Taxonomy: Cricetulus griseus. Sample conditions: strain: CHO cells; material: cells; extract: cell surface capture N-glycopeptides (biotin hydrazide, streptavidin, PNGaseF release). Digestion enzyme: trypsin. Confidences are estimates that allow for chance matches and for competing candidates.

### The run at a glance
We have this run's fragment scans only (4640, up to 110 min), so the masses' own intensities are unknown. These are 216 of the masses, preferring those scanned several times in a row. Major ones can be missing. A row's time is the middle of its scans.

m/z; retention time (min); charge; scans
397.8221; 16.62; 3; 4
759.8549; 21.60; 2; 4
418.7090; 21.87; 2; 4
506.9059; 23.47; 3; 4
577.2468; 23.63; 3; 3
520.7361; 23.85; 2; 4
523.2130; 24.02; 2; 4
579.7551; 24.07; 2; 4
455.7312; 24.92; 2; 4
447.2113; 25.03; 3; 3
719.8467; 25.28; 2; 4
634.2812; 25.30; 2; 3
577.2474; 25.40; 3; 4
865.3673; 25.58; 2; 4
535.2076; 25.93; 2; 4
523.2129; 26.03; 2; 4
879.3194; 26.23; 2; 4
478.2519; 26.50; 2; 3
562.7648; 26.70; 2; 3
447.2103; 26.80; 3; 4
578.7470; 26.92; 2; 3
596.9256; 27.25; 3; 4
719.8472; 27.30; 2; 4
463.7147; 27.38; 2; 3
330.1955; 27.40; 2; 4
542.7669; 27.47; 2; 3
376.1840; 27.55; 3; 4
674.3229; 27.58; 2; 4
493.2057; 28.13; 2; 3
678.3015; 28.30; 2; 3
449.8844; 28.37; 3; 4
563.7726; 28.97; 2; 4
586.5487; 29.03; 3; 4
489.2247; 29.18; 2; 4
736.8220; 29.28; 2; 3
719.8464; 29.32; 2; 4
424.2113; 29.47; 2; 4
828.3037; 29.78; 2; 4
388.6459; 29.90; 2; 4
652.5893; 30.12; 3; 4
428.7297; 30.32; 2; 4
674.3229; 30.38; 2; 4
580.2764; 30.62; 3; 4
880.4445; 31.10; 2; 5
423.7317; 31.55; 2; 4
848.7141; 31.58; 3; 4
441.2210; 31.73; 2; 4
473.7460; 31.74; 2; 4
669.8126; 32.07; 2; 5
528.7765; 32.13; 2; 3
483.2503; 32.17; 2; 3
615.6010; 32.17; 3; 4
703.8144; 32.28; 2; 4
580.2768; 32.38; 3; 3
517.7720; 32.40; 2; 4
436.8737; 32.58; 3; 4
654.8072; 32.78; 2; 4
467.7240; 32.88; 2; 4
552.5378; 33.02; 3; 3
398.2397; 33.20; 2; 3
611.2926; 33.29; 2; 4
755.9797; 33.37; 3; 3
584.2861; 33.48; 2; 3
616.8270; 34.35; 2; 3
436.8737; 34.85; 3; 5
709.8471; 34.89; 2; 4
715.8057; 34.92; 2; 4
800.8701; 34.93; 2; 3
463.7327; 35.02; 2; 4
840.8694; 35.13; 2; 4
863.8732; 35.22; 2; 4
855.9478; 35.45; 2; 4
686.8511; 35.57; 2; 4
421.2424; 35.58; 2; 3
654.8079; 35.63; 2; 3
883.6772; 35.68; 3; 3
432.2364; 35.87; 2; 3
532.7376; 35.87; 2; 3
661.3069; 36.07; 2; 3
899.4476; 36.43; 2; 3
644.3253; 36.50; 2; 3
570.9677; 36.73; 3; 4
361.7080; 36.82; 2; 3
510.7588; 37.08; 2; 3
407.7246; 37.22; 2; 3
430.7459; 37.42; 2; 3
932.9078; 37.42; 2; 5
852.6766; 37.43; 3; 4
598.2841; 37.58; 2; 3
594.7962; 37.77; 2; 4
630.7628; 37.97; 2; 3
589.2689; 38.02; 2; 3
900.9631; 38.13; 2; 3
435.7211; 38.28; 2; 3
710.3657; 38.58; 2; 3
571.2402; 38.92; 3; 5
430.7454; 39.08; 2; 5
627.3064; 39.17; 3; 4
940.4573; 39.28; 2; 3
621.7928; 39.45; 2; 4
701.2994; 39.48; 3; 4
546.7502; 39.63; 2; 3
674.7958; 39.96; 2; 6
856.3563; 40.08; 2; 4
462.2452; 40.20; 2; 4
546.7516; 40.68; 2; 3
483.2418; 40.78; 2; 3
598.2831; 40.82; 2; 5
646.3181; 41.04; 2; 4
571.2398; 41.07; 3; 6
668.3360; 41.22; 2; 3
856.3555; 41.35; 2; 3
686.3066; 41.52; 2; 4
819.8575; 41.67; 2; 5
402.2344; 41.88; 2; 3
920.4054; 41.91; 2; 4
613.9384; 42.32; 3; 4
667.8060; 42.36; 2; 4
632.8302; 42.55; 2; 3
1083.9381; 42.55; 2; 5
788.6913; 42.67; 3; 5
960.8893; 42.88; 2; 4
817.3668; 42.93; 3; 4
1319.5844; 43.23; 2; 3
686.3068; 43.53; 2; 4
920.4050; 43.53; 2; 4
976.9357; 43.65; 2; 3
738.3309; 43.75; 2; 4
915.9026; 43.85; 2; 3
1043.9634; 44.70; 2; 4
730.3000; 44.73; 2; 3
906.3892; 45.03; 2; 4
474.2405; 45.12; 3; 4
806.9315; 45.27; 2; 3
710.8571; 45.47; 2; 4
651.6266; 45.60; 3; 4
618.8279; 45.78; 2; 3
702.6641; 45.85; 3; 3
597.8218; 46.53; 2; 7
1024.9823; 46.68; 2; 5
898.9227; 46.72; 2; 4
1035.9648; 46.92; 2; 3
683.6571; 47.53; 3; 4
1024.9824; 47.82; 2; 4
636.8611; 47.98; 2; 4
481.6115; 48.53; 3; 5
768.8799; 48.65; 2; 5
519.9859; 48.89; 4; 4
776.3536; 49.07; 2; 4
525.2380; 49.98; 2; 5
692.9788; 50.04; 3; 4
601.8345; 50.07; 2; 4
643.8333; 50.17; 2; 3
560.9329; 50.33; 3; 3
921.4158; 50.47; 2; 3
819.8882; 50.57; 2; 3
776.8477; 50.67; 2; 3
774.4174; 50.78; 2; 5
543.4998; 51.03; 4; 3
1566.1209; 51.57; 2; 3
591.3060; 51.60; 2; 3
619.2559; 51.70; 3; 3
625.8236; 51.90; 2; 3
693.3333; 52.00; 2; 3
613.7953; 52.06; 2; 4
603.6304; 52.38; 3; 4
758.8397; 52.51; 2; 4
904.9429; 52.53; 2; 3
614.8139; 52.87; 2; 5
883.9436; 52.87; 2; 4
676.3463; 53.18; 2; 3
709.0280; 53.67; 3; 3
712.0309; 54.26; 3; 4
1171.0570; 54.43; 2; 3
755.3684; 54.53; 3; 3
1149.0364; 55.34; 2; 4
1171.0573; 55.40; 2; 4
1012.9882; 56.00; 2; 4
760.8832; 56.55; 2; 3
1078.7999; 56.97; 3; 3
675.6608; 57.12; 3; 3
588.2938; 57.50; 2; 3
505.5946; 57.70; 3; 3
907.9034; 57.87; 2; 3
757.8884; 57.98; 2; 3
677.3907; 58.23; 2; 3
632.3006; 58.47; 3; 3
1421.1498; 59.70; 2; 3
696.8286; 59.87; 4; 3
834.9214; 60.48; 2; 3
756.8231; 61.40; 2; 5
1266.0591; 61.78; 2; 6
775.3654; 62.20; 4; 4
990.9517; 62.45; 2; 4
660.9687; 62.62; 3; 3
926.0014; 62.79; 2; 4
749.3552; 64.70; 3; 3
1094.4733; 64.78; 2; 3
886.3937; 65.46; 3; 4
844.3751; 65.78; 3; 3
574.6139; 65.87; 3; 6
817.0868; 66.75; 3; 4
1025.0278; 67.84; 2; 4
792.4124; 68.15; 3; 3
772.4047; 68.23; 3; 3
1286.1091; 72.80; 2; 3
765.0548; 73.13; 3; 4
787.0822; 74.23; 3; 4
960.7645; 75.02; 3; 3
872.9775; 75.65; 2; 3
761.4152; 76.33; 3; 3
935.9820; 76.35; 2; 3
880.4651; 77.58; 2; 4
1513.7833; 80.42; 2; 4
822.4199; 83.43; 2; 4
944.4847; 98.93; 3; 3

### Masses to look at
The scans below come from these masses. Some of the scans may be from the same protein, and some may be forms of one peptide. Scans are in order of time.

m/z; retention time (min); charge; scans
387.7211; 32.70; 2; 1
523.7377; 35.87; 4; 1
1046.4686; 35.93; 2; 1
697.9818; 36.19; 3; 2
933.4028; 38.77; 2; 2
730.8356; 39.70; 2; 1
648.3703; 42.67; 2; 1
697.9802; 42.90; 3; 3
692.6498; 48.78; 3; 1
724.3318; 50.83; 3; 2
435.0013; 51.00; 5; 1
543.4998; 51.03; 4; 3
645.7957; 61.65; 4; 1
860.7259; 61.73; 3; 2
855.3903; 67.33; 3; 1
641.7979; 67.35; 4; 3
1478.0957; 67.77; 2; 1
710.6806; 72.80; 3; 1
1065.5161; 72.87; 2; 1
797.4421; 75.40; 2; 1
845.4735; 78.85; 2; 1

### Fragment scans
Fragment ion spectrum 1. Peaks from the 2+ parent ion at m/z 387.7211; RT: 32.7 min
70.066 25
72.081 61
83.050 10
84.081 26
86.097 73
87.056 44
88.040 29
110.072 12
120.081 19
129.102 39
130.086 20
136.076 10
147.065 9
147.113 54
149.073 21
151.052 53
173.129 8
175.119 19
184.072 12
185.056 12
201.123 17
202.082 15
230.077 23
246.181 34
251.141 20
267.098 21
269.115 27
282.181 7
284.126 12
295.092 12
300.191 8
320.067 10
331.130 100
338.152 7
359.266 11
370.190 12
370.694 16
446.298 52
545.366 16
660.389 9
Interpretation: NN[Deamidated]VSLVK, probability 90% or N[Deamidated]NVSLVK, probability 10%
Assignments, taking the likeliest candidate:
70.066 25 ?
72.081 61 Imm-V
83.050 10 ?
84.081 26 Imm-K-NH3
86.097 73 Imm-L/I
87.056 44 a1+
88.040 29 ?
110.072 12 ?
120.081 19 ?
129.102 39 y1-H2O+
130.086 20 y1-NH3+
136.076 10 ?
147.065 9 ?
147.113 54 y1+
149.073 21 ?
151.052 53 ?
173.129 8 internal SL-CO
175.119 19 ?
184.072 12 ?
185.056 12 ?
201.123 17 internal SL
202.082 15 a2+
230.077 23 b2+
246.181 34 y2+
251.141 20 ?
267.098 21 ?
269.115 27 ?
282.181 7 internal VSL-H2O
284.126 12 ?
295.092 12 ?
300.191 8 internal VSL
320.067 10 ?
331.130 100 ?
338.152 7 ?
359.266 11 y3+
370.190 12 ?
370.694 16 ?
446.298 52 y4+
545.366 16 y5+
660.389 9 y6+

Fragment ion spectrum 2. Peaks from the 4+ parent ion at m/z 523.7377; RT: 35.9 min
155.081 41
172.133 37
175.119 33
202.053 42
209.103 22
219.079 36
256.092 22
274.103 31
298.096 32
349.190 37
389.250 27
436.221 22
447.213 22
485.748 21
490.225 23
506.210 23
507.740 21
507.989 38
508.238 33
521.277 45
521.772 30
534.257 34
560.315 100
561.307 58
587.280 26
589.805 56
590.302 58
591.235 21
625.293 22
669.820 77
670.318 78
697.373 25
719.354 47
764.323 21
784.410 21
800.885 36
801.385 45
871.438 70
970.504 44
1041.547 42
Interpretation: AM[+15.9949]NGTYVC[+58.0055]HAVSSHGNITR, probability 90%
Assignments:
155.081 41 b2-CH4SO+
172.133 37 ?
175.119 33 y1+
202.053 42 ?
209.103 22 internal HA
219.079 36 b2+
256.092 22 ?
274.103 31 ?
298.096 32 ?
349.190 37 y6++
389.250 27 y3+
436.221 22 y8++
447.213 22 y12+++
485.748 21 ?
490.225 23 ?
506.210 23 ?
507.740 21 parent-CH4SO++++
507.989 38 parent-CH4SO++++ iso1
508.238 33 parent-CH4SO++++ iso2
521.277 45 y10++
521.772 30 ?
534.257 34 ?
560.315 100 y5+
561.307 58 ?
587.280 26 y16+++
589.805 56 y11++
590.302 58 y11++ iso1
591.235 21 ?
625.293 22 y17+++
669.820 77 ?
670.318 78 y12++
697.373 25 y6+
719.354 47 ?
764.323 21 ?
784.410 21 y7+
800.885 36 ?
801.385 45 y14++
871.438 70 y8+
970.504 44 y9+
1041.547 42 y10+

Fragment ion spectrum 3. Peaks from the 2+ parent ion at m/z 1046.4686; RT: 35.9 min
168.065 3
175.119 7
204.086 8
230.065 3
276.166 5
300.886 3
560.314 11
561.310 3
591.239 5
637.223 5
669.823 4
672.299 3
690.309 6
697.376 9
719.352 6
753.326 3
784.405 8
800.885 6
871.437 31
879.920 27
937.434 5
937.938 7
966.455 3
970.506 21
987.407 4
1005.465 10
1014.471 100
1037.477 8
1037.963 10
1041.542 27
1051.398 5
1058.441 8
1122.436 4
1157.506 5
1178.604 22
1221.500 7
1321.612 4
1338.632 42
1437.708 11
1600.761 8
Same neutral mass as scan 2, at another charge and at about the same time. The peaks in common include scan 2's y1+, y5+, y6+, y7+, y8+, y9+ and y10+.
Interpretation: AM[+15.9949]NGTYVC[+58.0055]HAVSSHGNITR, probability 90%
Assignments:
168.065 3 ?
175.119 7 y1+
204.086 8 ?
230.065 3 ?
276.166 5 y2+
300.886 3 ?
560.314 11 y5+
561.310 3 ?
591.239 5 ?
637.223 5 b6-NH3+
669.823 4 ?
672.299 3 ?
690.309 6 ?
697.376 9 y6+
719.352 6 ?
753.326 3 b7+
784.405 8 y7+
800.885 6 ?
871.437 31 y8+
879.920 27 ?
937.434 5 y17++
937.938 7 y17++ iso1
966.455 3 ?
970.506 21 y9+
987.407 4 ?
1005.465 10 ?
1014.471 100 parent-CH4SO++
1037.477 8 ?
1037.963 10 parent-NH3++
1041.542 27 y10+
1051.398 5 b9+
1058.441 8 b10-CH4SO+
1122.436 4 b10+
1157.506 5 b11-CH4SO+
1178.604 22 y11+
1221.500 7 b11+
1321.612 4 y12-H2O+
1338.632 42 ?
1437.708 11 ?
1600.761 8 ?

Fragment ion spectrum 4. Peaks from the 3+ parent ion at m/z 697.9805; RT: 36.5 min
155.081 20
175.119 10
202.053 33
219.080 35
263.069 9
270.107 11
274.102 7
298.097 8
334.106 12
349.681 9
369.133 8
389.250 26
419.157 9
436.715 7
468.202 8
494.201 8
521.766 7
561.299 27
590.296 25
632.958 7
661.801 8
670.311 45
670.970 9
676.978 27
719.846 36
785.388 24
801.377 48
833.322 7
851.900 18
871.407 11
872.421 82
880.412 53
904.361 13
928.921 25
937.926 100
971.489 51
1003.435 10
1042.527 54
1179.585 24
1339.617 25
The same neutral mass as scan 2, in a different charge state. The peaks in common include scan 2's b2+, y1+, y3+, y12++ and y14++.
Interpretation: AM[+15.9949]NGTYVC[+58.0055]HAVSSHGNITR, probability 90%
Assignments:
155.081 20 b2-CH4SO+
175.119 10 y1+
202.053 33 ?
219.080 35 b2+
263.069 9 ?
270.107 11 ?
274.102 7 ?
298.097 8 ?
334.106 12 ?
349.681 9 ?
369.133 8 ?
389.250 26 y3+
419.157 9 ?
436.715 7 ?
468.202 8 ?
494.201 8 ?
521.766 7 ?
561.299 27 ?
590.296 25 ?
632.958 7 ?
661.801 8 y12-NH3++
670.311 45 y12++
670.970 9 ?
676.978 27 ?
719.846 36 y13++
785.388 24 ?
801.377 48 y14++
833.322 7 ?
851.900 18 y15++
871.407 11 y16-H2O++
872.421 82 ?
880.412 53 y16++
904.361 13 ?
928.921 25 y17-NH3++
937.926 100 ?
971.489 51 ?
1003.435 10 ?
1042.527 54 ?
1179.585 24 ?
1339.617 25 y12+

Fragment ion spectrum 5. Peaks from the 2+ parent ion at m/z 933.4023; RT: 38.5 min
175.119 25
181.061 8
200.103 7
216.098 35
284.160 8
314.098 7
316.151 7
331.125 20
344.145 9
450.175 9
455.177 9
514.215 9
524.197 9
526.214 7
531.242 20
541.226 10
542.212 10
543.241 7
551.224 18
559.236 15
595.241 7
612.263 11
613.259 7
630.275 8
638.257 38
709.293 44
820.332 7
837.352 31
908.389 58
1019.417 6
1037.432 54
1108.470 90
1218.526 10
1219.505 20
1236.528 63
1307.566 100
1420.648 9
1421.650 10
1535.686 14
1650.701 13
Interpretation: SQDN[+0.9840]LAQAEAQASTC[+58.0055]NR, probability 90%
Assignments:
175.119 25 y1+
181.061 8 ?
200.103 7 internal AQ
216.098 35 b2+
284.160 8 ?
314.098 7 b3-NH3+
316.151 7 ?
331.125 20 b3+
344.145 9 internal DN[+0.9840]L
450.175 9 y3+
455.177 9 ?
514.215 9 ?
524.197 9 ?
526.214 7 ?
531.242 20 a5+
541.226 10 b5-H2O+
542.212 10 b5-NH3+
543.241 7 ?
551.224 18 y4+
559.236 15 b5+
595.241 7 ?
612.263 11 b6-H2O+
613.259 7 ?
630.275 8 b6+
638.257 38 y5+
709.293 44 y6+
820.332 7 y7-NH3+
837.352 31 y7+
908.389 58 y8+
1019.417 6 y9-H2O+
1037.432 54 y9+
1108.470 90 y10+
1218.526 10 y11-H2O+
1219.505 20 y11-NH3+
1236.528 63 y11+
1307.566 100 y12+
1420.648 9 y13+
1421.650 10 y13+ iso1
1535.686 14 y14+
1650.701 13 y15+

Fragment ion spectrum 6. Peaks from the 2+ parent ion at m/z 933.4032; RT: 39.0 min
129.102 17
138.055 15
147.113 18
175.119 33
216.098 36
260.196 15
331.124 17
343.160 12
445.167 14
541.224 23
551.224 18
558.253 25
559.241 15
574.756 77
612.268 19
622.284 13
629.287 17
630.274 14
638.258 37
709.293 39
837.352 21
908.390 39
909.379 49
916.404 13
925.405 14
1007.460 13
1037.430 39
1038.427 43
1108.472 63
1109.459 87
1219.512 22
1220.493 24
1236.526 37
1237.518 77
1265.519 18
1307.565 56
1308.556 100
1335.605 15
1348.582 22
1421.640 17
Interpretation: SQDNLAQ[+0.9840]AEAQASTC[+58.0055]NR, probability 45% or SQDNLAQAEAQASTC[+58.0055]NR picked at isotope +1, probability 20% or SQDN[+0.9840]LAQAEAQASTC[+58.0055]NR, probability 15%
Assignments, taking the likeliest candidate:
129.102 17 ?
138.055 15 ?
147.113 18 ?
175.119 33 y1+
216.098 36 b2+
260.196 15 ?
331.124 17 b3+
343.160 12 internal DNL
445.167 14 b4+
541.224 23 b5-NH3+
551.224 18 y4+
558.253 25 b5+
559.241 15 ?
574.756 77 ?
612.268 19 b6-NH3+
622.284 13 ?
629.287 17 b6+
630.274 14 ?
638.258 37 y5+
709.293 39 y6+
837.352 21 y7+
908.390 39 y8+
909.379 49 ?
916.404 13 ?
925.405 14 ?
1007.460 13 ?
1037.430 39 y9+
1038.427 43 y9+ iso1
1108.472 63 y10+
1109.459 87 ?
1219.512 22 y11-H2O+
1220.493 24 y11-NH3+
1236.526 37 ?
1237.518 77 y11+
1265.519 18 ?
1307.565 56 ?
1308.556 100 y12+
1335.605 15 ?
1348.582 22 ?
1421.640 17 y13+

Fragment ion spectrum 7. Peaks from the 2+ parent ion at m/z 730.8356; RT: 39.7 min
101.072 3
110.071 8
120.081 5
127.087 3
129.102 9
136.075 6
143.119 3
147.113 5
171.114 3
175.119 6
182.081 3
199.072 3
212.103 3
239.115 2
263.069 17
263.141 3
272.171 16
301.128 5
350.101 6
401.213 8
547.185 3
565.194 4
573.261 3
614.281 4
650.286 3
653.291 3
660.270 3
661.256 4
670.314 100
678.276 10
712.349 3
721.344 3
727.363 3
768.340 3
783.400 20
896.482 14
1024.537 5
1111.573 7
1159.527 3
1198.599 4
Interpretation: M[Oxidation]N[Deamidated]SSQLIPGDEPR, probability 99%
Assignments:
101.072 3 Imm-Q
110.071 8 ?
120.081 5 ?
127.087 3 ?
129.102 9 ?
136.075 6 ?
143.119 3 ?
147.113 5 ?
171.114 3 ?
175.119 6 y1+
182.081 3 ?
199.072 3 b2-CH4SO+
212.103 3 ?
239.115 2 ?
263.069 17 b2+
263.141 3 ?
272.171 16 y2+
301.128 5 ?
350.101 6 b3+
401.213 8 y3+
547.185 3 b5-H2O+
565.194 4 b5+
573.261 3 y5+
614.281 4 b6-CH4SO+
650.286 3 ?
653.291 3 y6-NH3+
660.270 3 b6-H2O+
661.256 4 ?
670.314 100 y6+
678.276 10 b6+
712.349 3 ?
721.344 3 ?
727.363 3 b7-CH4SO+
768.340 3 ?
783.400 20 y7+
896.482 14 y8+
1024.537 5 y9+
1111.573 7 y10+
1159.527 3 ?
1198.599 4 y11+

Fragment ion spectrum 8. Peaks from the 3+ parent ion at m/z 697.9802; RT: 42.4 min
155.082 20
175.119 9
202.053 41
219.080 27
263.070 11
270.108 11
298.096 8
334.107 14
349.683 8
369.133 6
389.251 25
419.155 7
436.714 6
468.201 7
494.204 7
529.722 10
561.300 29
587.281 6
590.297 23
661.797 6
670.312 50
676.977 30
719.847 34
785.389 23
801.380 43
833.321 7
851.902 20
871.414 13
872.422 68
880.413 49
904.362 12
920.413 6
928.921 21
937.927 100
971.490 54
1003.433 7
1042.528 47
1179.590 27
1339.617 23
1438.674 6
Same precursor as scan 4, but 6 min later. Shared peaks include scan 4's y1+, y3+, y12+, y12++, y13++, y14++, y15++ and y16++.
Interpretation: AM[+15.9949]NGTYVC[+58.0055]HAVSSHGNITR, probability 90%
Assignments:
155.082 20 b2-CH4SO+
175.119 9 y1+
202.053 41 ?
219.080 27 b2+
263.070 11 ?
270.108 11 ?
298.096 8 ?
334.107 14 ?
349.683 8 ?
369.133 6 ?
389.251 25 y3+
419.155 7 ?
436.714 6 ?
468.201 7 ?
494.204 7 ?
529.722 10 ?
561.300 29 ?
587.281 6 y16+++
590.297 23 ?
661.797 6 y12-NH3++
670.312 50 y12++
676.977 30 ?
719.847 34 y13++
785.389 23 ?
801.380 43 y14++
833.321 7 ?
851.902 20 y15++
871.414 13 y16-H2O++
872.422 68 ?
880.413 49 y16++
904.362 12 ?
920.413 6 ?
928.921 21 y17-NH3++
937.927 100 ?
971.490 54 ?
1003.433 7 ?
1042.528 47 ?
1179.590 27 ?
1339.617 23 y12+
1438.674 6 y13+

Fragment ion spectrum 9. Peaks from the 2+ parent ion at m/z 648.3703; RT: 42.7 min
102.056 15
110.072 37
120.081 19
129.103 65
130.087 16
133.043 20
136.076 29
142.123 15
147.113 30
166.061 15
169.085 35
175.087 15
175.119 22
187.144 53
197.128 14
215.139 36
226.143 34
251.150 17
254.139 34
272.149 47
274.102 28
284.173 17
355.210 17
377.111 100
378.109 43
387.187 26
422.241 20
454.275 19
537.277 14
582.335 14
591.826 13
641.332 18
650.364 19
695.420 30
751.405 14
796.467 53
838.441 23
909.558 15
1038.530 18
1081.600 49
Interpretation: LTGN[Deamidated]LTIQVAHK, probability 95%
Assignments:
102.056 15 ?
110.072 37 Imm-H
120.081 19 ?
129.103 65 y1-H2O+
130.087 16 y1-NH3+
133.043 20 ?
136.076 29 ?
142.123 15 ?
147.113 30 y1+
166.061 15 ?
169.085 35 ?
175.087 15 ?
175.119 22 ?
187.144 53 a2+
197.128 14 b2-H2O+
215.139 36 b2+
226.143 34 ?
251.150 17 ?
254.139 34 ?
272.149 47 ?
274.102 28 internal TGN[Deamidated]
284.173 17 y2+
355.210 17 y3+
377.111 100 ?
378.109 43 ?
387.187 26 b4+
422.241 20 ?
454.275 19 y4+
537.277 14 ?
582.335 14 y5+
591.826 13 y11++
641.332 18 ?
650.364 19 ?
695.420 30 y6+
751.405 14 ?
796.467 53 y7+
838.441 23 ?
909.558 15 y8+
1038.530 18 ?
1081.600 49 y10+

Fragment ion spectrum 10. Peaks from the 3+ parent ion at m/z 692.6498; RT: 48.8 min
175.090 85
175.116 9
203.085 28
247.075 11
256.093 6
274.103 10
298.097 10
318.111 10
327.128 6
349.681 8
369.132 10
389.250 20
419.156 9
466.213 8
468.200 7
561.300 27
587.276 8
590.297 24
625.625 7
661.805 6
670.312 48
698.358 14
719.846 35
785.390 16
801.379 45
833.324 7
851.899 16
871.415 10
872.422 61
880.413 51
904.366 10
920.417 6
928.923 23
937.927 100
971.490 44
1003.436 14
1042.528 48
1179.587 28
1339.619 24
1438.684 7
Against scan 8, this peptide measures about 15.99 Da lighter. The peaks in common include that scan's y12+, y12++, y13+, y13++, y14++, y15++, y16++ and y16+++. Moved by the same mass: that scan's b2+ to 203.085.
Interpretation: AMNGTYVC[+58.0055]HAVSSHGNITR, probability 90%
Assignments:
175.090 85 a2+
175.116 9 ?
203.085 28 b2+
247.075 11 ?
256.093 6 ?
274.103 10 ?
298.097 10 ?
318.111 10 ?
327.128 6 ?
349.681 8 ?
369.132 10 ?
389.250 20 y3+
419.156 9 ?
466.213 8 ?
468.200 7 ?
561.300 27 ?
587.276 8 y16+++
590.297 24 ?
625.625 7 ?
661.805 6 y12-NH3++
670.312 48 y12++
698.358 14 ?
719.846 35 y13++
785.390 16 ?
801.379 45 y14++
833.324 7 ?
851.899 16 y15++
871.415 10 y16-H2O++
872.422 61 ?
880.413 51 y16++
904.366 10 ?
920.417 6 ?
928.923 23 y17-NH3++
937.927 100 ?
971.490 44 ?
1003.436 14 ?
1042.528 48 ?
1179.587 28 ?
1339.619 24 y12+
1438.684 7 y13+

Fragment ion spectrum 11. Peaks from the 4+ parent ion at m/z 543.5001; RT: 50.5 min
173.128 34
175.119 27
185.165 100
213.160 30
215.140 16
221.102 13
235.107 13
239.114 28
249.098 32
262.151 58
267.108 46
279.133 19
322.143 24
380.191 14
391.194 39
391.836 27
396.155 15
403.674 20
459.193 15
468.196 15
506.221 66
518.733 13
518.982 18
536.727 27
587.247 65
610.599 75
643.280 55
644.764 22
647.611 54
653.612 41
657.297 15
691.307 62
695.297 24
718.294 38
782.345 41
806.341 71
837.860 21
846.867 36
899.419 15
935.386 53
Interpretation: VLEHEKFDTHEYHN[Deamidated]ESR, probability 99%
Assignments:
173.128 34 ?
175.119 27 y1+
185.165 100 a2+
213.160 30 b2+
215.140 16 ?
221.102 13 internal TH-H2O
235.107 13 ?
239.114 28 internal TH
249.098 32 internal EH-H2O
262.151 58 y2+
267.108 46 internal EH
279.133 19 ?
322.143 24 y5++
380.191 14 internal LEH
391.194 39 y3+
391.836 27 y9+++
396.155 15 internal EHE
403.674 20 y6++
459.193 15 y7-H2O++
468.196 15 y7++
506.221 66 y4+
518.733 13 y16++++
518.982 18 y16++++ iso1
536.727 27 y8++
587.247 65 y9++
610.599 75 y14+++
643.280 55 y5+
644.764 22 y10++
647.611 54 ?
653.612 41 y15+++
657.297 15 ?
691.307 62 y16+++
695.297 24 ?
718.294 38 y11++
782.345 41 y12++
806.341 71 y6+
837.860 21 y13-H2O++
846.867 36 y13++
899.419 15 ?
935.386 53 y7+

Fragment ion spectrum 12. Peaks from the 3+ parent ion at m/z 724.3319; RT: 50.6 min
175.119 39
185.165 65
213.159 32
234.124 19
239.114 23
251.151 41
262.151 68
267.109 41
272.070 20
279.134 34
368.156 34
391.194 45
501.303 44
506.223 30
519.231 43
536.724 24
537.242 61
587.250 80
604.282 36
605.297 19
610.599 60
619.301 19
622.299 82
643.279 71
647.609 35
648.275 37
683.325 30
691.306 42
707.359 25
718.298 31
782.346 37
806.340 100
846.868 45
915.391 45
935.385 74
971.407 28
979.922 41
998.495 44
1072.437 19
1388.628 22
The same neutral mass as scan 11, at another charge and at about the same time. Shared peaks include scan 11's y7+, y8++, y9++, y11++, y12++, y13++, y14+++ and y16+++.
Interpretation: VLEHEKFDTHEYHN[Deamidated]ESR, probability 99%
Assignments:
175.119 39 y1+
185.165 65 a2+
213.159 32 b2+
234.124 19 ?
239.114 23 internal TH
251.151 41 ?
262.151 68 y2+
267.109 41 internal EH
272.070 20 ?
279.134 34 ?
368.156 34 internal THE
391.194 45 y3+
501.303 44 ?
506.223 30 y4+
519.231 43 ?
536.724 24 y8++
537.242 61 ?
587.250 80 y9++
604.282 36 ?
605.297 19 ?
610.599 60 y14+++
619.301 19 ?
622.299 82 ?
643.279 71 y5+
647.609 35 ?
648.275 37 ?
683.325 30 b11++
691.306 42 y16+++
707.359 25 ?
718.298 31 y11++
782.346 37 y12++
806.340 100 y6+
846.868 45 y13++
915.391 45 y14++
935.385 74 y7+
971.407 28 y15-NH3++
979.922 41 y15++
998.495 44 b8+
1072.437 19 y8+
1388.628 22 ?

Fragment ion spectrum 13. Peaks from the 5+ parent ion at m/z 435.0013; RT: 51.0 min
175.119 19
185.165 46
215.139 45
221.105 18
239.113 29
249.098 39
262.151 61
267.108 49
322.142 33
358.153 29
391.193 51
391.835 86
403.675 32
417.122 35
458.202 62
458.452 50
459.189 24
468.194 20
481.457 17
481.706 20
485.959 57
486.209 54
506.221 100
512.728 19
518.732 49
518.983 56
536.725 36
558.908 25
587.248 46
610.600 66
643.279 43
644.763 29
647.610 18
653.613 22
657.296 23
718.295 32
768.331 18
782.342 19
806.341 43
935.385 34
Same neutral mass as scan 11, at another charge and at about the same time. Recurring here: that scan's y8++, y9++, y9+++, y10++, y11++, y12++, y14+++ and y15+++.
Interpretation: VLEHEKFDTHEYHN[Deamidated]ESR, probability 99%
Assignments:
175.119 19 y1+
185.165 46 a2+
215.139 45 ?
221.105 18 internal TH-H2O
239.113 29 internal TH
249.098 39 internal EH-H2O
262.151 61 y2+
267.108 49 internal EH
322.142 33 y5++
358.153 29 y8+++
391.193 51 y3+
391.835 86 y9+++
403.675 32 y6++
417.122 35 ?
458.202 62 ?
458.452 50 ?
459.189 24 y7-H2O++
468.194 20 y7++
481.457 17 ?
481.706 20 ?
485.959 57 ?
486.209 54 ?
506.221 100 y4+
512.728 19 ?
518.732 49 ?
518.983 56 ?
536.725 36 y8++
558.908 25 ?
587.248 46 y9++
610.600 66 y14+++
643.279 43 y5+
644.763 29 y10++
647.610 18 ?
653.613 22 y15+++
657.296 23 ?
718.295 32 y11++
768.331 18 ?
782.342 19 y12++
806.341 43 y6+
935.385 34 y7+

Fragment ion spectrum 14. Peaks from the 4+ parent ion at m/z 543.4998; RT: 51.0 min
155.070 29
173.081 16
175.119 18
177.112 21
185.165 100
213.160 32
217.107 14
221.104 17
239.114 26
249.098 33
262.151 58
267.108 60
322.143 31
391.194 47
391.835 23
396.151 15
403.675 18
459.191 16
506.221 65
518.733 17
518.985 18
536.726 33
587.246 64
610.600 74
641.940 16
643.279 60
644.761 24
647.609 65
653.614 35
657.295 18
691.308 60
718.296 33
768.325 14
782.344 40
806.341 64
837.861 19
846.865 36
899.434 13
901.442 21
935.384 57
The same neutral mass as scan 13, in a different charge state and at about the same time. Shared peaks include that scan's y8++, y9++, y9+++, y10++, y11++, y12++, y14+++ and y15+++.
Interpretation: VLEHEKFDTHEYHN[Deamidated]ESR, probability 99%
Assignments:
155.070 29 ?
173.081 16 ?
175.119 18 y1+
177.112 21 ?
185.165 100 a2+
213.160 32 b2+
217.107 14 ?
221.104 17 internal TH-H2O
239.114 26 internal TH
249.098 33 internal EH-H2O
262.151 58 y2+
267.108 60 internal EH
322.143 31 y5++
391.194 47 y3+
391.835 23 y9+++
396.151 15 internal EHE
403.675 18 y6++
459.191 16 y7-H2O++
506.221 65 y4+
518.733 17 y16++++
518.985 18 y16++++ iso1
536.726 33 y8++
587.246 64 y9++
610.600 74 y14+++
641.940 16 ?
643.279 60 y5+
644.761 24 y10++
647.609 65 ?
653.614 35 y15+++
657.295 18 ?
691.308 60 y16+++
718.296 33 y11++
768.325 14 ?
782.344 40 y12++
806.341 64 y6+
837.861 19 y13-H2O++
846.865 36 y13++
899.434 13 ?
901.442 21 ?
935.384 57 y7+

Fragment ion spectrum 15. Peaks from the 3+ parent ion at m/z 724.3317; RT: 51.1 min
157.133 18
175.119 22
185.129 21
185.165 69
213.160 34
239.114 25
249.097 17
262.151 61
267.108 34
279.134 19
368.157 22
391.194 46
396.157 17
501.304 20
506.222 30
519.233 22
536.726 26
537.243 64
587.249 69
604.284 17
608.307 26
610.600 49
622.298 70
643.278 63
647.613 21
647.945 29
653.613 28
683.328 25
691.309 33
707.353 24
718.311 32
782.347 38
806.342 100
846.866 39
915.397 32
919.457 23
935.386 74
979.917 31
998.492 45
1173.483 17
The same precursor as scan 12. The peaks in common include scan 12's y8++, y9++, y12++, y13++, y14++, y14+++, y15++ and y16+++.
Interpretation: VLEHEKFDTHEYHN[Deamidated]ESR, probability 99%
Assignments:
157.133 18 ?
175.119 22 y1+
185.129 21 ?
185.165 69 a2+
213.160 34 b2+
239.114 25 internal TH
249.097 17 internal EH-H2O
262.151 61 y2+
267.108 34 internal EH
279.134 19 ?
368.157 22 internal THE
391.194 46 y3+
396.157 17 ?
501.304 20 ?
506.222 30 y4+
519.233 22 ?
536.726 26 y8++
537.243 64 ?
587.249 69 y9++
604.284 17 ?
608.307 26 b5+
610.600 49 y14+++
622.298 70 ?
643.278 63 y5+
647.613 21 ?
647.945 29 ?
653.613 28 y15+++
683.328 25 b11++
691.309 33 y16+++
707.353 24 ?
718.311 32 ?
782.347 38 y12++
806.342 100 y6+
846.866 39 y13++
915.397 32 y14++
919.457 23 ?
935.386 74 y7+
979.917 31 y15++
998.492 45 b8+
1173.483 17 y9+

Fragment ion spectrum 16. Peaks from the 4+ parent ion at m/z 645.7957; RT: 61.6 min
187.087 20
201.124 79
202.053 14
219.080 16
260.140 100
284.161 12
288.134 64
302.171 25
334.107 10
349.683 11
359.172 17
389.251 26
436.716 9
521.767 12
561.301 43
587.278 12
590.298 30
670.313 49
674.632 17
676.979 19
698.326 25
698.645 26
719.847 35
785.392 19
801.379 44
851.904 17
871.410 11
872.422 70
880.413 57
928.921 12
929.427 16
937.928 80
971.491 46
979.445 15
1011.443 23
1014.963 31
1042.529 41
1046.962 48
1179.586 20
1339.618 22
Interpretation: TVTWAM[+15.9949]NGTYVC[+58.0055]HAVSSHGN[+0.9840]ITR, probability 90%
Assignments:
187.087 20 ?
201.124 79 b2+
202.053 14 ?
219.080 16 internal AM[+15.9949]
260.140 100 internal TW-CO
284.161 12 b3-H2O+
288.134 64 internal TW
302.171 25 b3+
334.107 10 ?
349.683 11 y6++
359.172 17 internal TWA
389.251 26 y3+
436.716 9 y8++
521.767 12 y10++
561.301 43 y5+
587.278 12 ?
590.298 30 y11++
670.313 49 ?
674.632 17 y18+++
676.979 19 ?
698.326 25 ?
698.645 26 ?
719.847 35 ?
785.392 19 y7+
801.379 44 ?
851.904 17 ?
871.410 11 ?
872.422 70 y8+
880.413 57 ?
928.921 12 y17-H2O++
929.427 16 y17-H2O++ iso1
937.928 80 y17++
971.491 46 y9+
979.445 15 y18-CH4SO++
1011.443 23 y18++
1014.963 31 y19-CH4SO++
1042.529 41 y10+
1046.962 48 y19++
1179.586 20 y11+
1339.618 22 ?

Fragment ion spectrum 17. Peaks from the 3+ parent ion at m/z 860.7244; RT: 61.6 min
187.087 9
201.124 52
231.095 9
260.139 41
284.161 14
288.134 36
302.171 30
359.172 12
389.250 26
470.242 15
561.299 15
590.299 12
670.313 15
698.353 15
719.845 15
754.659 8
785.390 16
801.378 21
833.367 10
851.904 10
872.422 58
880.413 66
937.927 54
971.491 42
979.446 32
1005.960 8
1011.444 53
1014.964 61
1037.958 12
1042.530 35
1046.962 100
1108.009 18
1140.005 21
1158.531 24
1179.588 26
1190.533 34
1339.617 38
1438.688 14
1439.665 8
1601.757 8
The same neutral mass as scan 16, in a different charge state and at about the same time. Recurring here: scan 16's y8+, y9+, y10+, y11+, y11++, y17++, y18++ and y19++.
Interpretation: TVTWAM[+15.9949]NGTYVC[+58.0055]HAVSSHGN[+0.9840]ITR, probability 90%
Assignments:
187.087 9 ?
201.124 52 b2+
231.095 9 ?
260.139 41 internal TW-CO
284.161 14 b3-H2O+
288.134 36 internal TW
302.171 30 b3+
359.172 12 internal TWA
389.250 26 y3+
470.242 15 b4-H2O+
561.299 15 y5+
590.299 12 y11++
670.313 15 ?
698.353 15 y6+
719.845 15 ?
754.659 8 ?
785.390 16 y7+
801.378 21 ?
833.367 10 ?
851.904 10 ?
872.422 58 y8+
880.413 66 ?
937.927 54 y17++
971.491 42 y9+
979.446 32 y18-CH4SO++
1005.960 8 ?
1011.444 53 y18++
1014.964 61 y19-CH4SO++
1037.958 12 y19-H2O++
1042.530 35 y10+
1046.962 100 y19++
1108.009 18 y20-CH4SO++
1140.005 21 y20++
1158.531 24 y21-CH4SO++
1179.588 26 y11+
1190.533 34 y21++
1339.617 38 ?
1438.688 14 ?
1439.665 8 y13+
1601.757 8 ?

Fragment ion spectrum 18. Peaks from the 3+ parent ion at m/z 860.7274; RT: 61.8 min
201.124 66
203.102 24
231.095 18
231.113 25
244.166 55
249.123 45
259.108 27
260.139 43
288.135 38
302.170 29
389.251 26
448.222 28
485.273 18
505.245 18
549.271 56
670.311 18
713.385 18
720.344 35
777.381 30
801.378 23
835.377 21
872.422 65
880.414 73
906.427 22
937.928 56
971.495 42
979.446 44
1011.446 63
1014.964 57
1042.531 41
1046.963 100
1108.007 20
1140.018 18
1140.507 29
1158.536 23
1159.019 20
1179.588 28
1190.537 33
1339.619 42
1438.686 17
Same neutral mass as scan 16, at another charge and at about the same time. The peaks in common include that scan's y3+, y8+, y9+, y10+, y11+, y17++, y18++ and y19++.
Interpretation: TVTWAM[+15.9949]NGTYVC[+58.0055]HAVSSHGN[+0.9840]ITR, probability 80% or TVTWAM[+15.9949]N[+0.9840]GTYVC[+58.0055]HAVSSHGNITR, probability 10%
Assignments, taking the likeliest candidate:
201.124 66 b2+
203.102 24 ?
231.095 18 ?
231.113 25 ?
244.166 55 ?
249.123 45 ?
259.108 27 ?
260.139 43 internal TW-CO
288.135 38 internal TW
302.170 29 b3+
389.251 26 y3+
448.222 28 ?
485.273 18 ?
505.245 18 ?
549.271 56 ?
670.311 18 ?
713.385 18 ?
720.344 35 y13++
777.381 30 ?
801.378 23 ?
835.377 21 ?
872.422 65 y8+
880.414 73 ?
906.427 22 ?
937.928 56 y17++
971.495 42 y9+
979.446 44 y18-CH4SO++
1011.446 63 y18++
1014.964 57 y19-CH4SO++
1042.531 41 y10+
1046.963 100 y19++
1108.007 20 y20-CH4SO++
1140.018 18 y20++
1140.507 29 ?
1158.536 23 y21-CH4SO++
1159.019 20 ?
1179.588 28 y11+
1190.537 33 y21++
1339.619 42 ?
1438.686 17 ?

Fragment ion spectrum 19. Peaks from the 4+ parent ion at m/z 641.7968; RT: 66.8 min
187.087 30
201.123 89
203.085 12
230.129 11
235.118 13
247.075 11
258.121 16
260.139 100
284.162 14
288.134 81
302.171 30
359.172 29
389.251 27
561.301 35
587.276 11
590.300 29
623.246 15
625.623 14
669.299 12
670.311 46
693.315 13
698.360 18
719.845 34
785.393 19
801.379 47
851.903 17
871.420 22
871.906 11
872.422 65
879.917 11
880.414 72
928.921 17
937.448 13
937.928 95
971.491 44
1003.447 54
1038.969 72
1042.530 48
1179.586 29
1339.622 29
Relative to scan 17, this peptide measures about 15.99 Da lighter. The peaks in common include scan 17's y6+, y7+, y8+, y9+, y10+, y11+, y11++ and y17++. Shifted by that mass, divided by the ion's charge: scan 17's y18++ to 1003.447, y19++ to 1038.969.
Interpretation: TVTWAMNGTYVC[+58.0055]HAVSSHGN[+0.9840]ITR, probability 80%
Assignments:
187.087 30 ?
201.123 89 b2+
203.085 12 internal AM
230.129 11 ?
235.118 13 ?
247.075 11 ?
258.121 16 ?
260.139 100 internal TW-CO
284.162 14 b3-H2O+
288.134 81 internal TW
302.171 30 b3+
359.172 29 internal TWA
389.251 27 y3+
561.301 35 y5+
587.276 11 ?
590.300 29 y11++
623.246 15 ?
625.623 14 y17+++
669.299 12 y18+++
670.311 46 ?
693.315 13 ?
698.360 18 y6+
719.845 34 ?
785.393 19 y7+
801.379 47 ?
851.903 17 ?
871.420 22 ?
871.906 11 y16-H2O++
872.422 65 y8+
879.917 11 ?
880.414 72 ?
928.921 17 y17-H2O++
937.448 13 ?
937.928 95 y17++
971.491 44 y9+
1003.447 54 y18++
1038.969 72 y19++
1042.530 48 y10+
1179.586 29 y11+
1339.622 29 ?

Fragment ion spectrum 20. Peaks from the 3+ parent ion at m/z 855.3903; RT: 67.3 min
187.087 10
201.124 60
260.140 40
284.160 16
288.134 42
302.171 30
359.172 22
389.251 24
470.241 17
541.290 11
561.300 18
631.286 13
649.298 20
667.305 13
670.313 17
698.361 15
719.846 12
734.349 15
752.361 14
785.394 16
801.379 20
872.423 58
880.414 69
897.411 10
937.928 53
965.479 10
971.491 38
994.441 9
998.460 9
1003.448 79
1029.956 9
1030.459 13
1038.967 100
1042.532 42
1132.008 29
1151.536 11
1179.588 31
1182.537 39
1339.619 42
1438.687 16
Compared with scan 17, this peptide measures about 16.00 Da lighter. The peaks in common include scan 17's y5+, y6+, y7+, y8+, y9+, y10+, y11+ and y17++. Shifted by that mass, divided by the ion's charge: that scan's y18++ to 1003.448, y19++ to 1038.967, y20++ to 1132.008, y21++ to 1182.537.
Interpretation: TVTWAMNGTYVC[+58.0055]HAVSSHGN[+0.9840]ITR, probability 85%
Assignments:
187.087 10 ?
201.124 60 b2+
260.140 40 internal TW-CO
284.160 16 b3-H2O+
288.134 42 internal TW
302.171 30 b3+
359.172 22 internal TWA
389.251 24 y3+
470.241 17 b4-H2O+
541.290 11 ?
561.300 18 y5+
631.286 13 ?
649.298 20 ?
667.305 13 ?
670.313 17 ?
698.361 15 y6+
719.846 12 ?
734.349 15 ?
752.361 14 ?
785.394 16 y7+
801.379 20 ?
872.423 58 y8+
880.414 69 ?
897.411 10 ?
937.928 53 y17++
965.479 10 ?
971.491 38 y9+
994.441 9 y18-H2O++
998.460 9 ?
1003.448 79 y18++
1029.956 9 y19-H2O++
1030.459 13 y19-NH3++
1038.967 100 y19++
1042.532 42 y10+
1132.008 29 y20++
1151.536 11 ?
1179.588 31 y11+
1182.537 39 y21++
1339.619 42 ?
1438.687 16 ?

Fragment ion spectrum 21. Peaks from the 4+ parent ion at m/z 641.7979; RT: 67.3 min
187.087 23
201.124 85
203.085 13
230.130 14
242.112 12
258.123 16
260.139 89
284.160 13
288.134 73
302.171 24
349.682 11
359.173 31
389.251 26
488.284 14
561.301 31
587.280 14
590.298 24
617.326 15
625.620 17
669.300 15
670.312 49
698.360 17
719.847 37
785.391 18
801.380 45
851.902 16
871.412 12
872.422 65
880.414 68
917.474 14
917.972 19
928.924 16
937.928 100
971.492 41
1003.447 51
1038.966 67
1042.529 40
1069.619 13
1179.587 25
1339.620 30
Same neutral mass as scan 20, at another charge and at about the same time. Recurring here: scan 20's y7+, y8+, y9+, y10+, y11+, y17++, y18++ and y19++.
Interpretation: TVTWAMNGTYVC[+58.0055]HAVSSHGN[+0.9840]ITR, probability 90%
Assignments:
187.087 23 ?
201.124 85 b2+
203.085 13 internal AM
230.130 14 internal WA-CO
242.112 12 ?
258.123 16 internal WA
260.139 89 internal TW-CO
284.160 13 b3-H2O+
288.134 73 internal TW
302.171 24 b3+
349.682 11 y6++
359.173 31 internal TWA
389.251 26 y3+
488.284 14 ?
561.301 31 y5+
587.280 14 ?
590.298 24 y11++
617.326 15 ?
625.620 17 y17+++
669.300 15 y18+++
670.312 49 ?
698.360 17 y6+
719.847 37 ?
785.391 18 y7+
801.380 45 ?
851.902 16 ?
871.412 12 ?
872.422 65 y8+
880.414 68 ?
917.474 14 ?
917.972 19 ?
928.924 16 y17-H2O++
937.928 100 y17++
971.492 41 y9+
1003.447 51 y18++
1038.966 67 y19++
1042.529 40 y10+
1069.619 13 ?
1179.587 25 y11+
1339.620 30 ?

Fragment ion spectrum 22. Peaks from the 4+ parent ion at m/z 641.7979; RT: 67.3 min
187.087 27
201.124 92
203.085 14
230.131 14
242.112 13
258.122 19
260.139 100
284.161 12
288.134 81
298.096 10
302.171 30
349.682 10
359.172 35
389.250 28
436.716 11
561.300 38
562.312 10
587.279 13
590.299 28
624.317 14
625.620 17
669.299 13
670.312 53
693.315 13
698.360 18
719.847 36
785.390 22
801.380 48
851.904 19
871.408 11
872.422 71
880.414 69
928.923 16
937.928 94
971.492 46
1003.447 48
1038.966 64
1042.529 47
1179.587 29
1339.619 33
Same precursor as scan 21 and at about the same time. Recurring here: scan 21's y10+, y11+, y11++, y17++, y17+++, y18++, y18+++ and y19++.
Interpretation: TVTWAMNGTYVC[+58.0055]HAVSSHGN[+0.9840]ITR, probability 90%
Assignments:
187.087 27 ?
201.124 92 b2+
203.085 14 internal AM
230.131 14 internal WA-CO
242.112 13 ?
258.122 19 internal WA
260.139 100 internal TW-CO
284.161 12 b3-H2O+
288.134 81 internal TW
298.096 10 ?
302.171 30 b3+
349.682 10 y6++
359.172 35 internal TWA
389.250 28 y3+
436.716 11 y8++
561.300 38 y5+
562.312 10 ?
587.279 13 ?
590.299 28 y11++
624.317 14 ?
625.620 17 y17+++
669.299 13 y18+++
670.312 53 ?
693.315 13 ?
698.360 18 y6+
719.847 36 ?
785.390 22 y7+
801.380 48 ?
851.904 19 ?
871.408 11 ?
872.422 71 y8+
880.414 69 ?
928.923 16 y17-H2O++
937.928 94 y17++
971.492 46 y9+
1003.447 48 y18++
1038.966 64 y19++
1042.529 47 y10+
1179.587 29 y11+
1339.619 33 ?

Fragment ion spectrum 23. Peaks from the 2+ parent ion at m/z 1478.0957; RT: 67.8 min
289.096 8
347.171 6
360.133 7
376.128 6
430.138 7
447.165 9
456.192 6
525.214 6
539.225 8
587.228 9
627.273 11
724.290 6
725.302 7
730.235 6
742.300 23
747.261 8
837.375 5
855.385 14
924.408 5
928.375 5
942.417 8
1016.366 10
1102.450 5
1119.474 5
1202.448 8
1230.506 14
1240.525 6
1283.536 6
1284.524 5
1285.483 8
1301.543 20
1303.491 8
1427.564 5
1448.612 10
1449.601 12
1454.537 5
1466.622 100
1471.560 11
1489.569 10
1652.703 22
Interpretation: LDENDC[+58.0055]PGNWTWPEGSQQNLSC[+58.0055]QAF, probability 90%
Assignments:
289.096 8 ?
347.171 6 y3-H2O+
360.133 7 ?
376.128 6 ?
430.138 7 internal C[+58.0055]PGN
447.165 9 ?
456.192 6 ?
525.214 6 ?
539.225 8 ?
587.228 9 b5+
627.273 11 internal PEGSQQ
724.290 6 ?
725.302 7 ?
730.235 6 b6-H2O+
742.300 23 ?
747.261 8 ?
837.375 5 ?
855.385 14 ?
924.408 5 ?
928.375 5 ?
942.417 8 ?
1016.366 10 b9+
1102.450 5 ?
1119.474 5 ?
1202.448 8 b10+
1230.506 14 ?
1240.525 6 y11+
1283.536 6 ?
1284.524 5 ?
1285.483 8 b11-H2O+
1301.543 20 ?
1303.491 8 b11+
1427.564 5 ?
1448.612 10 y13-H2O+
1449.601 12 y13-NH3+
1454.537 5 ?
1466.622 100 y13+
1471.560 11 b12-H2O+
1489.569 10 b12+
1652.703 22 y14+

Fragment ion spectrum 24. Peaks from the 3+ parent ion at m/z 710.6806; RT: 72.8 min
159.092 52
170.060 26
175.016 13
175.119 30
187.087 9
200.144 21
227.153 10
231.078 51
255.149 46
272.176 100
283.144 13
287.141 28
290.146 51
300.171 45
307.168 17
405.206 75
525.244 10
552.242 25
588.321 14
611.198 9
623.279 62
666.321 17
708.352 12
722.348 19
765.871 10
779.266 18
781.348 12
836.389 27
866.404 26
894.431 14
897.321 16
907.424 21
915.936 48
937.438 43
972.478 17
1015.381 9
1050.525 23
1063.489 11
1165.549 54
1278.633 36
Interpretation: WLVSDNHLN[Deamidated]ITNVAFDDR, probability 99%
Assignments:
159.092 52 Imm-W
170.060 26 ?
175.016 13 ?
175.119 30 y1+
187.087 9 ?
200.144 21 ?
227.153 10 ?
231.078 51 ?
255.149 46 ?
272.176 100 a2+
283.144 13 ?
287.141 28 ?
290.146 51 y2+
300.171 45 b2+
307.168 17 ?
405.206 75 ?
525.244 10 ?
552.242 25 y4+
588.321 14 ?
611.198 9 ?
623.279 62 y5+
666.321 17 ?
708.352 12 y12++
722.348 19 y6+
765.871 10 ?
779.266 18 ?
781.348 12 ?
836.389 27 y7+
866.404 26 y15++
894.431 14 ?
897.321 16 ?
907.424 21 y16-NH3++
915.936 48 y16++
937.438 43 y8+
972.478 17 y17++
1015.381 9 ?
1050.525 23 y9+
1063.489 11 b9-NH3+
1165.549 54 y10+
1278.633 36 y11+

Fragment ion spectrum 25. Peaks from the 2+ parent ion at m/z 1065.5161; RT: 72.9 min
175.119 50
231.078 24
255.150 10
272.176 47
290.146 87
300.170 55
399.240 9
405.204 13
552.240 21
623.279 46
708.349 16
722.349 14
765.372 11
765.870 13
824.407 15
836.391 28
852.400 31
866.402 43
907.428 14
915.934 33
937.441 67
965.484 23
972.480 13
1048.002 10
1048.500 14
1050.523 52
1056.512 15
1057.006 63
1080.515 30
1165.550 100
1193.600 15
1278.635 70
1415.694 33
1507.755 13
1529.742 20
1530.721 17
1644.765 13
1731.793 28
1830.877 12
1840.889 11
The same neutral mass as scan 24, at another charge and at about the same time. Recurring here: scan 24's y8+, y9+, y10+, y11+, y12++, y15++, y16++ and y17++.
Interpretation: WLVSDNHLN[Deamidated]ITNVAFDDR, probability 99%
Assignments:
175.119 50 y1+
231.078 24 ?
255.150 10 ?
272.176 47 a2+
290.146 87 y2+
300.170 55 b2+
399.240 9 b3+
405.204 13 ?
552.240 21 y4+
623.279 46 y5+
708.349 16 y12++
722.349 14 y6+
765.372 11 y13++
765.870 13 y13++ iso1
824.407 15 a7+
836.391 28 y7+
852.400 31 b7+
866.402 43 y15++
907.428 14 y16-NH3++
915.934 33 y16++
937.441 67 y8+
965.484 23 b8+
972.480 13 y17++
1048.002 10 ?
1048.500 14 ?
1050.523 52 y9+
1056.512 15 parent-H2O++
1057.006 63 parent-NH3++
1080.515 30 b9+
1165.550 100 y10+
1193.600 15 b10+
1278.635 70 y11+
1415.694 33 y12+
1507.755 13 b13+
1529.742 20 y13+
1530.721 17 ?
1644.765 13 y14+
1731.793 28 y15+
1830.877 12 y16+
1840.889 11 b16+

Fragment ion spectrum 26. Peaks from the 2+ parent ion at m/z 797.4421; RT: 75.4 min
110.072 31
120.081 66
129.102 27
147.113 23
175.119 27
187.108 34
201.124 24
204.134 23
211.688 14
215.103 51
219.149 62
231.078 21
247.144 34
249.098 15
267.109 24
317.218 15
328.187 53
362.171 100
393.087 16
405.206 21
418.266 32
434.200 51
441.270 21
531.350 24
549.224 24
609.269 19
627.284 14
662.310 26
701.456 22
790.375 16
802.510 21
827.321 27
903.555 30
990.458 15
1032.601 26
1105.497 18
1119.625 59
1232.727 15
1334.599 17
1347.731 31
Interpretation: VFN[Deamidated]LSETTGILTLGK, probability 99%
Assignments:
110.072 31 ?
120.081 66 Imm-F
129.102 27 y1-H2O+
147.113 23 y1+
175.119 27 ?
187.108 34 y2-NH3+
201.124 24 internal LS
204.134 23 y2+
211.688 14 ?
215.103 51 ?
219.149 62 a2+
231.078 21 ?
247.144 34 b2+
249.098 15 ?
267.109 24 ?
317.218 15 y3+
328.187 53 ?
362.171 100 b3+
393.087 16 ?
405.206 21 ?
418.266 32 y4+
434.200 51 ?
441.270 21 ?
531.350 24 y5+
549.224 24 ?
609.269 19 ?
627.284 14 ?
662.310 26 ?
701.456 22 y7+
790.375 16 ?
802.510 21 y8+
827.321 27 ?
903.555 30 y9+
990.458 15 ?
1032.601 26 y10+
1105.497 18 ?
1119.625 59 y11+
1232.727 15 ?
1334.599 17 ?
1347.731 31 y13+

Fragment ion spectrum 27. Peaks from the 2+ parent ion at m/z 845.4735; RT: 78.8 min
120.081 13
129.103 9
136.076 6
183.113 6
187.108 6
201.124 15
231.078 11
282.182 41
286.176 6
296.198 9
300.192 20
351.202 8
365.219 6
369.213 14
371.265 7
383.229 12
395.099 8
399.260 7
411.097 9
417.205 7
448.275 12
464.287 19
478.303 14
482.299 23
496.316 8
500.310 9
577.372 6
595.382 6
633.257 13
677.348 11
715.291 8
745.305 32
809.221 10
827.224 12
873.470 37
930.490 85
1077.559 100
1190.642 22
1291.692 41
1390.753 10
Interpretation: ISVVTIFGPVNN[Deamidated]STLK, probability 65% or ISVVTIFGPVN[Deamidated]NSTLK, probability 35%
Assignments, taking the likeliest candidate:
120.081 13 Imm-F
129.103 9 y1-H2O+
136.076 6 ?
183.113 6 b2-H2O+
187.108 6 internal SV
201.124 15 b2+
231.078 11 ?
282.182 41 b3-H2O+
286.176 6 internal SVV
296.198 9 ?
300.192 20 b3+
351.202 8 ?
365.219 6 ?
369.213 14 ?
371.265 7 a4+
383.229 12 ?
395.099 8 ?
399.260 7 b4+
411.097 9 ?
417.205 7 ?
448.275 12 y4+
464.287 19 ?
478.303 14 ?
482.299 23 b5-H2O+
496.316 8 ?
500.310 9 b5+
577.372 6 ?
595.382 6 b6-H2O+
633.257 13 ?
677.348 11 y6+
715.291 8 ?
745.305 32 ?
809.221 10 ?
827.224 12 ?
873.470 37 y8+
930.490 85 y9+
1077.559 100 y10+
1190.642 22 y11+
1291.692 41 y12+
1390.753 10 y13+

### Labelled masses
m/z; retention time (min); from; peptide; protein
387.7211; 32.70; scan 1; NN[Deamidated]VSLVK (site uncertain); hyaluronoglucosaminidase (A0A061IFA6)
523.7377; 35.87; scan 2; AM[+15.9949]NGTYVC[+58.0055]HAVSSHGNITR; ICAM1
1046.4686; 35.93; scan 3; AM[+15.9949]NGTYVC[+58.0055]HAVSSHGNITR; ICAM1
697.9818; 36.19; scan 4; AM[+15.9949]NGTYVC[+58.0055]HAVSSHGNITR; ICAM1
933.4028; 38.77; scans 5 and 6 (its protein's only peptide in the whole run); SQDN[+0.9840]LAQAEAQASTC[+58.0055]NR; Bst2 (rests on one peptide)
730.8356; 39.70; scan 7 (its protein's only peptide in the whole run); M[Oxidation]N[Deamidated]SSQLIPGDEPR; Il1r2 (rests on one peptide)
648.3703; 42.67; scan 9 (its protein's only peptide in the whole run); LTGN[Deamidated]LTIQVAHK; Plxna2 (rests on one peptide)
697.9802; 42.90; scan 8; AM[+15.9949]NGTYVC[+58.0055]HAVSSHGNITR; ICAM1
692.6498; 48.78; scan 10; AMNGTYVC[+58.0055]HAVSSHGNITR; ICAM1
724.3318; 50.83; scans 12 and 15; VLEHEKFDTHEYHN[Deamidated]ESR; hyaluronoglucosaminidase (A0A061IFA6)
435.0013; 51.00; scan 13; VLEHEKFDTHEYHN[Deamidated]ESR; hyaluronoglucosaminidase (A0A061IFA6)
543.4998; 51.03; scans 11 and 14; VLEHEKFDTHEYHN[Deamidated]ESR; hyaluronoglucosaminidase (A0A061IFA6)
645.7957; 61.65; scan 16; TVTWAM[+15.9949]NGTYVC[+58.0055]HAVSSHGN[+0.9840]ITR; ICAM1
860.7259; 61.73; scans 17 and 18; TVTWAM[+15.9949]NGTYVC[+58.0055]HAVSSHGN[+0.9840]ITR; ICAM1
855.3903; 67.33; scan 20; TVTWAMNGTYVC[+58.0055]HAVSSHGN[+0.9840]ITR; ICAM1
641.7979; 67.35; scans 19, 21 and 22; TVTWAMNGTYVC[+58.0055]HAVSSHGN[+0.9840]ITR; ICAM1
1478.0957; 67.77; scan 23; LDENDC[+58.0055]PGNWTWPEGSQQNLSC[+58.0055]QAF; ICAM1
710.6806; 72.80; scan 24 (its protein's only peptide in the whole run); WLVSDNHLN[Deamidated]ITNVAFDDR; Mfap3 (rests on one peptide)
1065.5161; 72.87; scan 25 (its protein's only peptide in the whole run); WLVSDNHLN[Deamidated]ITNVAFDDR; Mfap3 (rests on one peptide)
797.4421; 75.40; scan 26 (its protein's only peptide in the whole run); VFN[Deamidated]LSETTGILTLGK; Pcdh15 (rests on one peptide)
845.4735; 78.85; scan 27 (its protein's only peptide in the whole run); ISVVTIFGPVNN[Deamidated]STLK (site uncertain); Ccdc80 (rests on one peptide)

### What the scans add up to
- Scans 1, 11, 12, 13, 14 and 15: 2 peptides of hyaluronoglucosaminidase (H671_3g8843, A0A061IFA6). These scans cover residues 279-295 and 913-919 of its 1441 residues.
- Scans 2, 3, 4, 8, 10, 16, 17, 18, 20, 21, 22 and 23: 3 peptides of Intercellular adhesion molecule 1 (ICAM1, Q9ERF7). These scans cover residues 394-418 and 443-465 of its 527 residues. Scan 19 may belong here too.